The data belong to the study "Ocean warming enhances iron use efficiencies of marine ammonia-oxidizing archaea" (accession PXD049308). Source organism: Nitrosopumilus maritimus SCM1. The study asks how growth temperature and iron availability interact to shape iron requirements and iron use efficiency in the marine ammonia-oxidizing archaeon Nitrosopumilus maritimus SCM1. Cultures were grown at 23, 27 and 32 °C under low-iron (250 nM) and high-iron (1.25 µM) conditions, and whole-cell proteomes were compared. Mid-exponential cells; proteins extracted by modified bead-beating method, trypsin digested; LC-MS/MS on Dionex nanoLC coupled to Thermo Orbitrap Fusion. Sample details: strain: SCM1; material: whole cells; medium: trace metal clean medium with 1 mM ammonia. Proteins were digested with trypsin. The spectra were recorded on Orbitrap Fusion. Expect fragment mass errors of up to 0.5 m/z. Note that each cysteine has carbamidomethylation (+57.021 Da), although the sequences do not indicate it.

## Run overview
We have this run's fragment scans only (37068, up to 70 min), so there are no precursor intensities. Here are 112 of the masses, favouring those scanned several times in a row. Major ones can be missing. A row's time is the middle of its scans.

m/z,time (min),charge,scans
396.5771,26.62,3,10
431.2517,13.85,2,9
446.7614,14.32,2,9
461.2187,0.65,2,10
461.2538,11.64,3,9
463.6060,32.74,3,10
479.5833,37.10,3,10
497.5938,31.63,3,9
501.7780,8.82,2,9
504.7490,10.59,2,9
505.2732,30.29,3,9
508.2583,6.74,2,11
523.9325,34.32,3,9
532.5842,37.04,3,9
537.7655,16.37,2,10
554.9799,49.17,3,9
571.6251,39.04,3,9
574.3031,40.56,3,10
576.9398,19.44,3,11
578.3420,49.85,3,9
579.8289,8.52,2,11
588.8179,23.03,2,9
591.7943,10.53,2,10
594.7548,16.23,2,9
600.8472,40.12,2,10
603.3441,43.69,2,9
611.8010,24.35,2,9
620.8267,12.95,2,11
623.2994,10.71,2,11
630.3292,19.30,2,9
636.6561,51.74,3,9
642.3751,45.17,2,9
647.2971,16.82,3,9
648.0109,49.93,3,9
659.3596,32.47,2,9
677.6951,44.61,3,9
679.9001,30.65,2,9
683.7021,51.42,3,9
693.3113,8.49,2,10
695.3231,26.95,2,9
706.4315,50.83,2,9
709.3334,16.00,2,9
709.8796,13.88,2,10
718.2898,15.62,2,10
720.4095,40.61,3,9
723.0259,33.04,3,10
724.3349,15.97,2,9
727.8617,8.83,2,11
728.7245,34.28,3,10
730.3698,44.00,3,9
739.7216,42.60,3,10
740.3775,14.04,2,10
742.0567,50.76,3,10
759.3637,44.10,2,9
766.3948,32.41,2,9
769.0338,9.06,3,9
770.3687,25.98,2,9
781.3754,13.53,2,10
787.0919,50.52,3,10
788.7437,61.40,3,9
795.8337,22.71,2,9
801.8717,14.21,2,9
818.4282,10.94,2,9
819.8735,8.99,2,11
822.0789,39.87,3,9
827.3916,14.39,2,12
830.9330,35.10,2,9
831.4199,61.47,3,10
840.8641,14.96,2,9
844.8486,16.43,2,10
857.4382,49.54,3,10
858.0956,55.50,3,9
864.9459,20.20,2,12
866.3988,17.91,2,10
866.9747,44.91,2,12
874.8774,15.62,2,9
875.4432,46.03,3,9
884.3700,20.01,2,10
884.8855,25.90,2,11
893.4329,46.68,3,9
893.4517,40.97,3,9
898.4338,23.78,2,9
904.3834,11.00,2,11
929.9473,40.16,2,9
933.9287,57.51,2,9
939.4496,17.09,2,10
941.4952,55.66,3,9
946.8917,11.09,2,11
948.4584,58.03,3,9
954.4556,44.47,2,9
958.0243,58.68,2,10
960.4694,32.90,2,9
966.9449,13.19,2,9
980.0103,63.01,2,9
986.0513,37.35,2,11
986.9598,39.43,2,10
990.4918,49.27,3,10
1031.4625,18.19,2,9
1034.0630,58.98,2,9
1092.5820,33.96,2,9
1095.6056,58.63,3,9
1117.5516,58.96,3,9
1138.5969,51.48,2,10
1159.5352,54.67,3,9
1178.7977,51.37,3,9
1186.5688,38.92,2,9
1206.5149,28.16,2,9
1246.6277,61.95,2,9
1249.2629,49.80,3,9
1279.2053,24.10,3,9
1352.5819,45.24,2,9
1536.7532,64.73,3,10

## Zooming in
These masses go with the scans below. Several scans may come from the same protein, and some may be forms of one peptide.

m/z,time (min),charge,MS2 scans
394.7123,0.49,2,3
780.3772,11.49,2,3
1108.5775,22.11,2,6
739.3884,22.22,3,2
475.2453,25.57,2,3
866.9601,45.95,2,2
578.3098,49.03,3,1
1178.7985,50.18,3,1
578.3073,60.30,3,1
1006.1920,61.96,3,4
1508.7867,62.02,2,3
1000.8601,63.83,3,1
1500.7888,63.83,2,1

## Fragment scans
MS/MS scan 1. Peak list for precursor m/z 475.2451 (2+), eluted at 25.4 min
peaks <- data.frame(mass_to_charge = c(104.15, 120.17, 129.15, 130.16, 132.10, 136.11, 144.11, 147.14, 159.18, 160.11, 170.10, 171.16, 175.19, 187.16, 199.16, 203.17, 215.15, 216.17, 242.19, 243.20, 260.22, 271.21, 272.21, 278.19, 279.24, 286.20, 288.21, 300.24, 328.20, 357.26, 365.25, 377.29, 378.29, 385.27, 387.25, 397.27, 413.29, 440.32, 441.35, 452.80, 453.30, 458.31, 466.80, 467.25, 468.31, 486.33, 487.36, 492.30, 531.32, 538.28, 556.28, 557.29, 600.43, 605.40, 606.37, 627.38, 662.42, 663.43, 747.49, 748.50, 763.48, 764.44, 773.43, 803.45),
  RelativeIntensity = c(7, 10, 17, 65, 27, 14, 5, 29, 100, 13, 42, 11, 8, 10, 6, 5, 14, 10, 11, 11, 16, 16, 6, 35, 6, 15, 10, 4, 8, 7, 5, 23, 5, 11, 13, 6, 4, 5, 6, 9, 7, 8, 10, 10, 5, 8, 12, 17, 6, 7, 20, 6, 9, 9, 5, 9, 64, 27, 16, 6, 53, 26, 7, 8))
Peptide call: WTGIDVMK 99%
Source protein: Thermosome (Nmar_1792, A9A3Y8)
Fragment annotation: Imm-M at 104.15; y(1)-H2O at 129.15; y(1)-NH3 at 130.16; y(1) at 147.14; a(2) or y(2)-H2O at 260.22; y(2) at 278.19; b(2) at 288.21; y(3) at 377.29; y(3) isotope at 378.29; b(4)-H2O at 440.32; b(4) at 458.31; y(4) at 492.30; y(5) at 605.40; y(5) isotope at 606.37; y(6) at 662.42; y(6) isotope at 663.43; y(7) at 763.48; y(7) isotope at 764.44; b(7) at 803.45

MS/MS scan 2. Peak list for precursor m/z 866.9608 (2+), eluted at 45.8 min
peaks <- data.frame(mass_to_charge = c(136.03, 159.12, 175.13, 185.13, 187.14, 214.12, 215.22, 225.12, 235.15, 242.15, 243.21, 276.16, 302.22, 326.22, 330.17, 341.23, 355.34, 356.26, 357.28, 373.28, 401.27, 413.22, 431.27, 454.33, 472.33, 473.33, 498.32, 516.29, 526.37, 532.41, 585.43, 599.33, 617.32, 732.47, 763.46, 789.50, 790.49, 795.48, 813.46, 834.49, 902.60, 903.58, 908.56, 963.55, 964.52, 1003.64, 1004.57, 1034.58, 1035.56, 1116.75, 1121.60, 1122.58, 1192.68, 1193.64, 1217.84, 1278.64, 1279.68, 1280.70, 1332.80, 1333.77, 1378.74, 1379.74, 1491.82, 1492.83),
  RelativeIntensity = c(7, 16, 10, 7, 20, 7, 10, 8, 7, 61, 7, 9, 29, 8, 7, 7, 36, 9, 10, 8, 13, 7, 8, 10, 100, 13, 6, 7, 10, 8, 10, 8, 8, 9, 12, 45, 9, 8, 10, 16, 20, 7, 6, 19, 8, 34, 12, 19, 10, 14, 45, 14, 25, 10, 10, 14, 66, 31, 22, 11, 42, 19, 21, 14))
Peptide call: LQIVSASAEAACMILR 99%
Source protein: Thermosome (Nmar_1792, A9A3Y8)
Fragment annotation: y(1) at 175.13; a(2) at 214.12; b(2)-NH3 at 225.12; b(2) at 242.15; b(3) at 355.34; b(3) isotope at 356.26; y(3) at 401.27; b(4) at 454.33; y(4) at 532.41; y(6) at 763.46; y(7) at 834.49; y(8) at 963.55; y(8) isotope at 964.52; y(9) at 1034.58; y(9) isotope at 1035.56; y(10) at 1121.60; y(10) isotope at 1122.58; y(11) at 1192.68; y(11) isotope at 1193.64; y(12) at 1279.68; y(12) isotope at 1280.70; b(13) at 1332.80; b(13) isotope at 1333.77; y(13) at 1378.74; y(13) isotope at 1379.74; y(14) at 1491.82; y(14) isotope at 1492.83

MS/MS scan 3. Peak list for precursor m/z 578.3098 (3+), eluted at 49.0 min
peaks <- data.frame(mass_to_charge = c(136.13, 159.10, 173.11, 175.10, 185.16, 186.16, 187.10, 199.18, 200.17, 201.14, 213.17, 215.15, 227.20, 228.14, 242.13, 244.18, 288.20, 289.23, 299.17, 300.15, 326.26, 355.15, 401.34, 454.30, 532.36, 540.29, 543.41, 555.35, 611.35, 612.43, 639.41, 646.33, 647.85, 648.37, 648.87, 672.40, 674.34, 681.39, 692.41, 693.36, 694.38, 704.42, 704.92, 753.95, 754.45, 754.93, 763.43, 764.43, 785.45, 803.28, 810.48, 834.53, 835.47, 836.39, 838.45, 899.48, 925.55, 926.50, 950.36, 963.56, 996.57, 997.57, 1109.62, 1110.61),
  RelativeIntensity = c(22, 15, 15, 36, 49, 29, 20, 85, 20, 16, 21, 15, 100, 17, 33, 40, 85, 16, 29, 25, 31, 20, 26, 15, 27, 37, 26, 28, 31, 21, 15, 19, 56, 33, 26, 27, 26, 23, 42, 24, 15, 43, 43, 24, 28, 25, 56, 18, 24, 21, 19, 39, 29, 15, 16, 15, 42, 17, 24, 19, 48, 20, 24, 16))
Same neutral mass as scan 2, in a different charge state, but 3 min later. The peaks in common include that scan's b(3), b(4), y(1), y(3), y(4), y(6), y(7) and y(8).
Peptide call: LQIVSASAEAACMILR 99%
Source protein: Thermosome (Nmar_1792, A9A3Y8)
Fragment annotation: y(1) at 175.10; b(2) at 242.13; y(2) at 288.20; b(3) at 355.15; y(3) at 401.34; b(4) at 454.30; y(4) at 532.36; y(5)-H2O at 674.34; y(5) at 692.41; y(5) isotope at 693.36; y(6) at 763.43; y(6) isotope at 764.43; y(15)++ at 810.48; y(7) at 834.53; b(9) at 899.48; y(8) at 963.56

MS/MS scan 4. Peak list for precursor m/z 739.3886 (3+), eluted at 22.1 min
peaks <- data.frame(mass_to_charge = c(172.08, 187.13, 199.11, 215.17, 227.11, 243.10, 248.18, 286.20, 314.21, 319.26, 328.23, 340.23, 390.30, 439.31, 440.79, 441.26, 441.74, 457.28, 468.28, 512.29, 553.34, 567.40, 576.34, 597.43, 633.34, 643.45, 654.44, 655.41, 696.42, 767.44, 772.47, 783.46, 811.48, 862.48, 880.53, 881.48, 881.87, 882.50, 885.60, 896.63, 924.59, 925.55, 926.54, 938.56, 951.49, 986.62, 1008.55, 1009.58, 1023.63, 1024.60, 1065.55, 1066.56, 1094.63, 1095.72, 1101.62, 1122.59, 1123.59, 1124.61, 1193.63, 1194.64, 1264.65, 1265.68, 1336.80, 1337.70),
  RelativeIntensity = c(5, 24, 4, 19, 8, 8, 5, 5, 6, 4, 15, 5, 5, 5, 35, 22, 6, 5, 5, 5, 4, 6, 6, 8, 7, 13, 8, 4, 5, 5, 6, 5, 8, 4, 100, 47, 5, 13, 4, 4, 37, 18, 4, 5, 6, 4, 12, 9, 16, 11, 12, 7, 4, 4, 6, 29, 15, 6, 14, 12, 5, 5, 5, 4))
Peptide call: DVIEKPEIVAGGGAPETYAATK 99%
Source protein: Thermosome (Nmar_1792, A9A3Y8)
Fragment annotation: a(2) at 187.13; b(2) at 215.17; y(2) at 248.18; y(3) at 319.26; b(3) at 328.23; y(4) at 390.30; b(4)-H2O at 439.31; y(8)++ at 440.79; b(4) at 457.28; y(5) at 553.34; b(11)++ at 576.34; y(13)++ at 597.43; b(13)++ at 633.34; y(6) at 654.44; y(6) isotope at 655.41; y(7) at 783.46; b(7) at 811.48; y(8)-H2O at 862.48; y(8) at 880.53; y(8) isotope at 881.48; b(8) at 924.59; b(8) isotope at 925.55; y(9) at 951.49; y(10) at 1008.55; y(10) isotope at 1009.58; b(9) at 1023.63; b(9) isotope at 1024.60; y(11) at 1065.55; y(11) isotope at 1066.56; b(10) at 1094.63; b(10) isotope at 1095.72; y(12) at 1122.59; y(12) isotope at 1123.59; y(13) at 1193.63; y(13) isotope at 1194.64; b(14) at 1336.80; b(14) isotope at 1337.70

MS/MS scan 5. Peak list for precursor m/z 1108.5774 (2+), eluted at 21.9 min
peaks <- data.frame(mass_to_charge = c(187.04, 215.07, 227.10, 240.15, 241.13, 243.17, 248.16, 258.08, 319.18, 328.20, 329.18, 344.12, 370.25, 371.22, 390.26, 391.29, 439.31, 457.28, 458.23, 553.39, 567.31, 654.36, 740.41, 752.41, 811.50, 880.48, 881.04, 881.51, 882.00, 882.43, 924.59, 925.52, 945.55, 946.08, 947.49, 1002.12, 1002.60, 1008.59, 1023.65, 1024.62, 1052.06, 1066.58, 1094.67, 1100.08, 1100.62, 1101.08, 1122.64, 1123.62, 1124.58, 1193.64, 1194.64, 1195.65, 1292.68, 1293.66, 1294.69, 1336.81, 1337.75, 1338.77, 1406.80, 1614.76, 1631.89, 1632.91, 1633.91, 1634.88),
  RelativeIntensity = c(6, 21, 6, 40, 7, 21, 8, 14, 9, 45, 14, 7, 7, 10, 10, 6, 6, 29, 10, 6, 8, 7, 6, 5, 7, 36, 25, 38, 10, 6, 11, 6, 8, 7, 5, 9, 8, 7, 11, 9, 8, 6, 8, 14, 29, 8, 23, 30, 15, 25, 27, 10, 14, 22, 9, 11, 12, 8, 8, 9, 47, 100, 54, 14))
Same neutral mass as scan 4, in a different charge state and at about the same time. The peaks in common include scan 4's y(3), y(4), y(5), y(6), y(8), y(10), y(12) and y(13).
Peptide call: DVIEKPEIVAGGGAPETYAATK 99%
Source protein: Thermosome (Nmar_1792, A9A3Y8)
Fragment annotation: a(2) at 187.04; b(2) at 215.07; y(2) at 248.16; y(3) at 319.18; b(3) at 328.20; y(4) at 390.26; b(4)-H2O at 439.31; b(4) at 457.28; b(4) isotope at 458.23; y(5) at 553.39; b(5)-H2O at 567.31; y(6) at 654.36; b(7) at 811.50; y(8) at 880.48; b(8) at 924.59; b(8) isotope at 925.52; y(10) at 1008.59; b(9) at 1023.65; b(9) isotope at 1024.62; a(10) at 1066.58; b(10) at 1094.67; y(12) at 1122.64; y(13) at 1193.64; y(14) at 1292.68; b(14) at 1336.81; y(17)-NH3 at 1614.76; y(17) at 1631.89

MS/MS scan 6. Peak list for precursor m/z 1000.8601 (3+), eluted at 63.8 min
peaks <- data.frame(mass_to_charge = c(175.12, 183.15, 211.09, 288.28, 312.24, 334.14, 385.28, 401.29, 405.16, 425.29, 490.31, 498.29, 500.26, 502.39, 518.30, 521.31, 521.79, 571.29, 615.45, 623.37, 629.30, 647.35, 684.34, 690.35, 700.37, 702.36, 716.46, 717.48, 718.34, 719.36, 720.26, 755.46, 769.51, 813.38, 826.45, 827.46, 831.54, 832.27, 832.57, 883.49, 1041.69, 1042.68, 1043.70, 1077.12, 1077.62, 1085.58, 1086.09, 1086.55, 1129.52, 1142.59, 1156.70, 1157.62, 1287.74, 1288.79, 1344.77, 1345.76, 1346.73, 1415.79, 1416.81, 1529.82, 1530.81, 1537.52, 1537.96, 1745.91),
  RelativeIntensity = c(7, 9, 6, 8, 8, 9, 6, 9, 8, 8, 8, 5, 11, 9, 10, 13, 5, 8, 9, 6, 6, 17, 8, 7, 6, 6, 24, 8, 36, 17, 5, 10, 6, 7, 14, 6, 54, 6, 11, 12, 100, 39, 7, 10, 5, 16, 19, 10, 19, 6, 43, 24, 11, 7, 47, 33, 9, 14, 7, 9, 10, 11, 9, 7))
Peptide call: FADALEAIPLTLSENAGMDPIDTLTLLR 99%
Source protein: Thermosome (Nmar_1792, A9A3Y8)
Fragment annotation: y(1) at 175.12; y(2) at 288.28; b(3) at 334.14; y(3) at 401.29; b(4) at 405.16; a(5) at 490.31; b(5)-H2O at 500.26; y(4) at 502.39; b(5) at 518.30; y(9)++ or b(10)++ at 521.31; y(5) at 615.45; b(6)-H2O at 629.30; b(6) at 647.35; a(7) at 690.35; b(7)-H2O at 700.37; y(6) at 716.46; y(6) isotope at 717.48; b(7) at 718.34; b(7) isotope at 719.36; y(7) at 831.54; y(9) at 1041.69; y(9) isotope at 1042.68; y(20)++ or b(21)++ at 1085.58; b(11) at 1142.59; y(10) at 1156.70; y(10) isotope at 1157.62; y(11) at 1287.74; y(11) isotope at 1288.79; y(12) at 1344.77; y(12) isotope at 1345.76; y(13) at 1415.79; y(13) isotope at 1416.81; y(14) at 1529.82; y(14) isotope at 1530.81; y(16) at 1745.91

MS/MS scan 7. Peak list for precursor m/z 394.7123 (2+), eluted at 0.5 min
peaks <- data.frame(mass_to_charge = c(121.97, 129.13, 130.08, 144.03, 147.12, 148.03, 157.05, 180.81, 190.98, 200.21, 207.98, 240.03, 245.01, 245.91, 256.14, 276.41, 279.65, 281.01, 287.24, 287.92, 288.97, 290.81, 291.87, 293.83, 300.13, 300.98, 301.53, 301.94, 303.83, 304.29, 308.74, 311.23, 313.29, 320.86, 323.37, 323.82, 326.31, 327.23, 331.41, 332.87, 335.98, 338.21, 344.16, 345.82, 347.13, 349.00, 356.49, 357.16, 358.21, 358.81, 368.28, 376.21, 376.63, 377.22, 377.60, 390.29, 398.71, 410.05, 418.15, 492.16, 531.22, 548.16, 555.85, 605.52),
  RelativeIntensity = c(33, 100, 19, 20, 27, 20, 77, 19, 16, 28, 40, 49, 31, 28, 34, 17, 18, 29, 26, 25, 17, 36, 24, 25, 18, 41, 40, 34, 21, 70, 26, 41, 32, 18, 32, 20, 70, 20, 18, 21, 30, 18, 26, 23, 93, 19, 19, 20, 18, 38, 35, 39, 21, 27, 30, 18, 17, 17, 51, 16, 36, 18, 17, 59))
Peptide call: EQLAAEK 90%
Source protein: Thermosome (Nmar_1792, A9A3Y8)
Fragment annotation: y(1)-H2O at 129.13; y(1) at 147.12; b(2)-H2O at 240.03; y(3) at 347.13; y(4) at 418.15; y(5) at 531.22

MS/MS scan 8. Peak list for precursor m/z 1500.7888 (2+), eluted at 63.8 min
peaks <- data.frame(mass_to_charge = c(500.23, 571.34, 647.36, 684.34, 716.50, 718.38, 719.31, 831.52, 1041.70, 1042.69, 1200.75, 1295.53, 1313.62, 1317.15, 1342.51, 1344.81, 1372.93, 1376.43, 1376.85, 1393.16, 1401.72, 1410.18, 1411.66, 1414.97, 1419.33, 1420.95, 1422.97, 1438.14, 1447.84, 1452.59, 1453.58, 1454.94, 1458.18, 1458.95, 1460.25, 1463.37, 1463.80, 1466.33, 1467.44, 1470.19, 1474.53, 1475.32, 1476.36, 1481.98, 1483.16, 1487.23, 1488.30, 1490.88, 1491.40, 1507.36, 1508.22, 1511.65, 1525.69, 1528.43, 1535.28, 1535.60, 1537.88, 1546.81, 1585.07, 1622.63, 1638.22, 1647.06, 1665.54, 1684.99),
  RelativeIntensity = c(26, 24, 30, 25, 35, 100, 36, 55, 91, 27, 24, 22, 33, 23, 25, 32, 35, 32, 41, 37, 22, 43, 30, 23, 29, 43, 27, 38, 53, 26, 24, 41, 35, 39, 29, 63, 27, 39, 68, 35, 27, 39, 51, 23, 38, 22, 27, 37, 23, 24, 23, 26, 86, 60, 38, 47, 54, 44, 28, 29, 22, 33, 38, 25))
Same neutral mass as scan 6, at another charge and at about the same time. Recurring here: scan 6's b(6), b(7), y(6), y(9) and y(12).
Peptide call: FADALEAIPLTLSENAGMDPIDTLTLLR 90%
Source protein: Thermosome (Nmar_1792, A9A3Y8)
Fragment annotation: b(5)-H2O at 500.23; b(6) at 647.36; y(6) at 716.50; b(7) at 718.38; b(7) isotope at 719.31; y(7) or b(8) at 831.52; y(9) at 1041.70; y(9) isotope at 1042.69; y(12) at 1344.81

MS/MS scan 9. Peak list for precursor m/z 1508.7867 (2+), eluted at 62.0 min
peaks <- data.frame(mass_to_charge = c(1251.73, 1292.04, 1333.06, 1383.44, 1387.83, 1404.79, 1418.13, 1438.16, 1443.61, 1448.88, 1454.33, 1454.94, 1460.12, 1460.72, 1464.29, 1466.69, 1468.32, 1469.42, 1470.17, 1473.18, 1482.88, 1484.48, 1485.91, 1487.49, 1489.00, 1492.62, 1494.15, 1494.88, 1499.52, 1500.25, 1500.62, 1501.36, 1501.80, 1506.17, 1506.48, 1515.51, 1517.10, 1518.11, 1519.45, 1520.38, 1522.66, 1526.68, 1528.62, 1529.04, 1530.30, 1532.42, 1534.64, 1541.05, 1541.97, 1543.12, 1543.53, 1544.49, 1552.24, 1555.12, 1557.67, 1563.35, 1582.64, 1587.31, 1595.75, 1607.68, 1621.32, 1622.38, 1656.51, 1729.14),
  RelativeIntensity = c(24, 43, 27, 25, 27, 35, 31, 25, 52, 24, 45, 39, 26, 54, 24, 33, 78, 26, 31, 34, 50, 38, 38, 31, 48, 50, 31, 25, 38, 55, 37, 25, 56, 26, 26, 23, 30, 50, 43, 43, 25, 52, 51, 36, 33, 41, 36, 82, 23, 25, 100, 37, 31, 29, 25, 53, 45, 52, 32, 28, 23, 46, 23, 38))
Peptide call: FADALEAIPLTLSENAGM[Oxidation]DPIDTLTLLR 60%
Source protein: Thermosome (Nmar_1792, A9A3Y8), if the peptide is right
Fragment annotation: nothing assigned

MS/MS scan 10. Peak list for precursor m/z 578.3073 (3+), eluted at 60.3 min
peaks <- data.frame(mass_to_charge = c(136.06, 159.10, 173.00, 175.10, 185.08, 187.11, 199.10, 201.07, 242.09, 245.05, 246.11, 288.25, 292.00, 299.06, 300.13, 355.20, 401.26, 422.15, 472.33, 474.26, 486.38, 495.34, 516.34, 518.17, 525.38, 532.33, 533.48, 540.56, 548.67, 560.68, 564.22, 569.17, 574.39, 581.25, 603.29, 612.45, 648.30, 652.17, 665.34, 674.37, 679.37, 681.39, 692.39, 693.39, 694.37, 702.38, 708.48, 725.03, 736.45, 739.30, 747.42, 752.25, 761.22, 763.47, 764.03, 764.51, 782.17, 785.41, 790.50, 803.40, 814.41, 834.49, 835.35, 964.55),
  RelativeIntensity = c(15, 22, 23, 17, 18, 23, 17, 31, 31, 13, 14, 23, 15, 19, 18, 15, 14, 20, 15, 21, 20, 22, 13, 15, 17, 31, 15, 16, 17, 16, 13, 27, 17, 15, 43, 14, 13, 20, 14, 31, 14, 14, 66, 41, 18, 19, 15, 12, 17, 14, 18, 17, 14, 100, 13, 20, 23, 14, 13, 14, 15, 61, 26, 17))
Same neutral mass as scan 2, in a different charge state, but 14 min later. Recurring here: that scan's b(2), b(3), y(1), y(3), y(4), y(6) and y(7).
Peptide call: LQIVSASAEAACMILR 99%
Source protein: Thermosome (Nmar_1792, A9A3Y8)
Fragment annotation: y(1) at 175.10; y(3)++ at 201.07; b(2) at 242.09; y(2) at 288.25; b(3) at 355.20; y(3) at 401.26; y(4) at 532.33; y(4) isotope at 533.48; b(6) at 612.45; y(5)-H2O at 674.37; y(5) at 692.39; y(6) at 763.47; y(7) at 834.49; y(7) isotope at 835.35

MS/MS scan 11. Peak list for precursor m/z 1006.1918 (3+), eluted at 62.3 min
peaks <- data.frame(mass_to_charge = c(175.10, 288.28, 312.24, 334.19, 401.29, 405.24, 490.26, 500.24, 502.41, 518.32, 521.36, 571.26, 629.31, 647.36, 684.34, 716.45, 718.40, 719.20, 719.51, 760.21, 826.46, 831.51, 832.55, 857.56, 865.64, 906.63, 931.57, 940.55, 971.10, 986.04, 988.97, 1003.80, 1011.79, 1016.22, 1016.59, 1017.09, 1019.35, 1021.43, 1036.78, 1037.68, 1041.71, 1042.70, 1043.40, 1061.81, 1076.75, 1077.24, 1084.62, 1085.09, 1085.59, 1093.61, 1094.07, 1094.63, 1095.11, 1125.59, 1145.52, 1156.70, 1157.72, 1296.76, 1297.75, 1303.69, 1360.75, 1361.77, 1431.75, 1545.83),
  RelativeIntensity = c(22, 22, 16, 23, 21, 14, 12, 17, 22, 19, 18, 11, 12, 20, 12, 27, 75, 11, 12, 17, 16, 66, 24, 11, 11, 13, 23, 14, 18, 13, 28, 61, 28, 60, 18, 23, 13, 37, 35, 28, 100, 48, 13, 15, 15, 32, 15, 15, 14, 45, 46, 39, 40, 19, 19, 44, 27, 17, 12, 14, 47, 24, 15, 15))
Relative to scan 8, the neutral mass is about 15.99 Da heavier. Shared peaks include scan 8's b(6), b(7) and y(9). Shifted by that mass: that scan's y(12) to 1360.75.
Peptide call: FADALEAIPLTLSENAGM[Oxidation]DPIDTLTLLR 99%
Source protein: Thermosome (Nmar_1792, A9A3Y8)
Fragment annotation: y(1) at 175.10; y(2) at 288.28; b(3) at 334.19; y(3) at 401.29; b(4) at 405.24; a(5) at 490.26; b(5)-H2O at 500.24; y(4) at 502.41; b(5) at 518.32; y(9)++ or b(10)++ at 521.36; b(6)-H2O at 629.31; b(6) at 647.36; y(6) or y(13)++ at 716.45; b(7) at 718.40; b(7) isotope at 719.20; y(7) or b(8) at 831.51; b(17)++ at 857.56; b(19)++ or y(18)++ at 988.97; b(20)++ or y(19)-NH3++ at 1036.78; y(9) at 1041.71; y(9) isotope at 1042.70; b(21)-H2O++ or y(20)-H2O++ at 1084.62; y(20)++ or b(21)++ at 1093.61; y(10) at 1156.70; y(10) isotope at 1157.72; y(11) at 1303.69; y(12) at 1360.75; y(12) isotope at 1361.77; y(13) at 1431.75; y(14) at 1545.83

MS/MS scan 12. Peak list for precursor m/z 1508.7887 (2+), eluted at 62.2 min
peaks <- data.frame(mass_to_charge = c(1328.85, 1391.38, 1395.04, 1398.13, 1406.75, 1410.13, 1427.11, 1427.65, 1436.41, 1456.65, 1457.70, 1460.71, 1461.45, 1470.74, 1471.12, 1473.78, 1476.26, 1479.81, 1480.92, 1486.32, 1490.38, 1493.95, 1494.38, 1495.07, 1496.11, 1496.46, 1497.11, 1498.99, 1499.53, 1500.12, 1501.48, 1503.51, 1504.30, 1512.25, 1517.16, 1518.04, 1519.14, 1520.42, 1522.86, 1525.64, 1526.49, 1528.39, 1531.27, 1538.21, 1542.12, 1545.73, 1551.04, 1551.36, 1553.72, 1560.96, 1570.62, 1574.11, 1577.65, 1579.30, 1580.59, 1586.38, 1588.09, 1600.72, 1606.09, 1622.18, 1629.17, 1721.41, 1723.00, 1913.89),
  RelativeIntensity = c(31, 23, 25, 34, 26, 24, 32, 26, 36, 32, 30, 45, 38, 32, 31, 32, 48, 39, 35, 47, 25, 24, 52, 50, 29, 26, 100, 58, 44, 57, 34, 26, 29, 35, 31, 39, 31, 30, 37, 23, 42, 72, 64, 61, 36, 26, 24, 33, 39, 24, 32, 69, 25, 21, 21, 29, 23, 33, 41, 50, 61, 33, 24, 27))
Peptide call: FADALEAIPLTLSENAGM[Oxidation]DPIDTLTLLR 60%
Source protein: Thermosome (Nmar_1792, A9A3Y8), if the peptide is right
Fragment annotation: parent-H2O++ at 1499.53; y(14) at 1545.73

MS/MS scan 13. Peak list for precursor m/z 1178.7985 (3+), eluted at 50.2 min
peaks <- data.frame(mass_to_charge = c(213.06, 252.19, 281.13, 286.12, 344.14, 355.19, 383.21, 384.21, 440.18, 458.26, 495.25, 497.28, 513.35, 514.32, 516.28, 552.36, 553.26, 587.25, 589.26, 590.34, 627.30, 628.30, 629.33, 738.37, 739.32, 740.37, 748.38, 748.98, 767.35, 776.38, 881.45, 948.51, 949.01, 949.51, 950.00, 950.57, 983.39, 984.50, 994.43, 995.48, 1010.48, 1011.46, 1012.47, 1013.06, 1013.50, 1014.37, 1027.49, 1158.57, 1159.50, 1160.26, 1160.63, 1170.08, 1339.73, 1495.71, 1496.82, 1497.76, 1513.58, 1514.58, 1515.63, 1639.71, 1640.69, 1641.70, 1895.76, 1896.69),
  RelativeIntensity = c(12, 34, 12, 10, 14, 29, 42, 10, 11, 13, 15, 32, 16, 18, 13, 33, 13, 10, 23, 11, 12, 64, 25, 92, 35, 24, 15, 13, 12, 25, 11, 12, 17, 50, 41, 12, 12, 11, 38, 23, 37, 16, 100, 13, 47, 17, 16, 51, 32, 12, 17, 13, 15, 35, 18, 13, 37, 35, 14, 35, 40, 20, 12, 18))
Peptide call: SAGGPPGGGEGGMPPGMGGMPPGMPGMGGMGGMPDMGGMM 60%
Source protein: Thermosome (Nmar_1792, A9A3Y8), if the peptide is right
Fragment annotation: y(2) at 281.13; y(7) at 738.37; y(7) isotope at 739.32; b(10) at 767.35; b(12) at 881.45; y(10) at 983.39; b(13)-H2O at 994.43; b(13)-H2O isotope at 995.48; b(13) at 1012.47; y(16) at 1513.58; y(16) isotope at 1514.58; b(20) at 1639.71; b(20) isotope at 1640.69; y(20) at 1895.76

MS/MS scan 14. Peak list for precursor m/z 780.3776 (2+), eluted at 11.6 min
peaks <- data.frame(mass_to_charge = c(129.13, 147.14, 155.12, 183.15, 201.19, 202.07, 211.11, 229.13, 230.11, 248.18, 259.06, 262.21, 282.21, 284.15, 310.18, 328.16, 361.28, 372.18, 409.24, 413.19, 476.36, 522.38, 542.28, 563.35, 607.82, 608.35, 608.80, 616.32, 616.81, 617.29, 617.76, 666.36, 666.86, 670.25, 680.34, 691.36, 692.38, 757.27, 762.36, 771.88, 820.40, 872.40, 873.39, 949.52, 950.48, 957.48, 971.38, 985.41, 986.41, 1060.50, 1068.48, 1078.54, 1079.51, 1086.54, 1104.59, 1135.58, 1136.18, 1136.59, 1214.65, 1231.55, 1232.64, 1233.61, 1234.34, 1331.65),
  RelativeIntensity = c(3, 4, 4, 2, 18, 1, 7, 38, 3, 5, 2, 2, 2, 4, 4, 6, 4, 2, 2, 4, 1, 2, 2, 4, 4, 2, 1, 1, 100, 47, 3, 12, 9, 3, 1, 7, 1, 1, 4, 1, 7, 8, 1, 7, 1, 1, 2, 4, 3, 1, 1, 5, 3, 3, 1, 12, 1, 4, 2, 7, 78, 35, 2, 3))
Peptide call: EVVPGEEEQSDITK 99%
Source protein: Uncharacterized protein (Nmar_1694, A9A2R3)
Fragment annotation: y(1)-H2O at 129.13; y(1) at 147.14; a(2) at 201.19; b(2)-H2O at 211.11; b(2) at 229.13; y(2) at 248.18; b(3)-H2O at 310.18; b(3) at 328.16; y(3) at 361.28; y(5) at 563.35; y(11)-H2O++ at 607.82; y(11)++ at 616.81; y(12)++ at 666.36; y(6) at 691.36; y(6) isotope at 692.38; y(7) at 820.40; y(8) at 949.52; y(8) isotope at 950.48; y(9)-H2O at 1060.50; y(9) at 1078.54; y(9) isotope at 1079.51; y(10) at 1135.58; y(11)-H2O at 1214.65; y(11) at 1232.64; y(11) isotope at 1233.61; y(12) at 1331.65

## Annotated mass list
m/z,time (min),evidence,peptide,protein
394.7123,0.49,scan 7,EQLAAEK,Thermosome (A9A3Y8)
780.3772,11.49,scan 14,EVVPGEEEQSDITK,Uncharacterized protein (A9A2R3)
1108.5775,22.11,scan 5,DVIEKPEIVAGGGAPETYAATK,Thermosome (A9A3Y8)
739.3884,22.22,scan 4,DVIEKPEIVAGGGAPETYAATK,Thermosome (A9A3Y8)
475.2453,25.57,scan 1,WTGIDVMK,Thermosome (A9A3Y8)
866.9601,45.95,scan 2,LQIVSASAEAACMILR,Thermosome (A9A3Y8)
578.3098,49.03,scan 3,LQIVSASAEAACMILR,Thermosome (A9A3Y8)
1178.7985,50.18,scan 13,SAGGPPGGGEGGMPPGMGGMPPGMPGMGGMGGMPDMGGMM (uncertain),"Thermosome (A9A3Y8), if the peptide is right"
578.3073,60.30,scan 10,LQIVSASAEAACMILR,Thermosome (A9A3Y8)
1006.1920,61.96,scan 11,FADALEAIPLTLSENAGM[Oxidation]DPIDTLTLLR,Thermosome (A9A3Y8)
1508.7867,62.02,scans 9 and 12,FADALEAIPLTLSENAGM[Oxidation]DPIDTLTLLR (uncertain),"Thermosome (A9A3Y8), if the peptide is right"
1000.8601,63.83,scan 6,FADALEAIPLTLSENAGMDPIDTLTLLR,Thermosome (A9A3Y8)
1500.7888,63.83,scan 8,FADALEAIPLTLSENAGMDPIDTLTLLR,Thermosome (A9A3Y8)

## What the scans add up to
- Scans 1, 2, 3, 4, 5, 6, 7, 8, 10 and 11: 5 peptides of Thermosome (Nmar_1792, A9A3Y8). These scans cover residues 404-425, 437-471, 480-487 and 506-521 of its 570 residues. Scans 9, 12 and 13 may belong here too.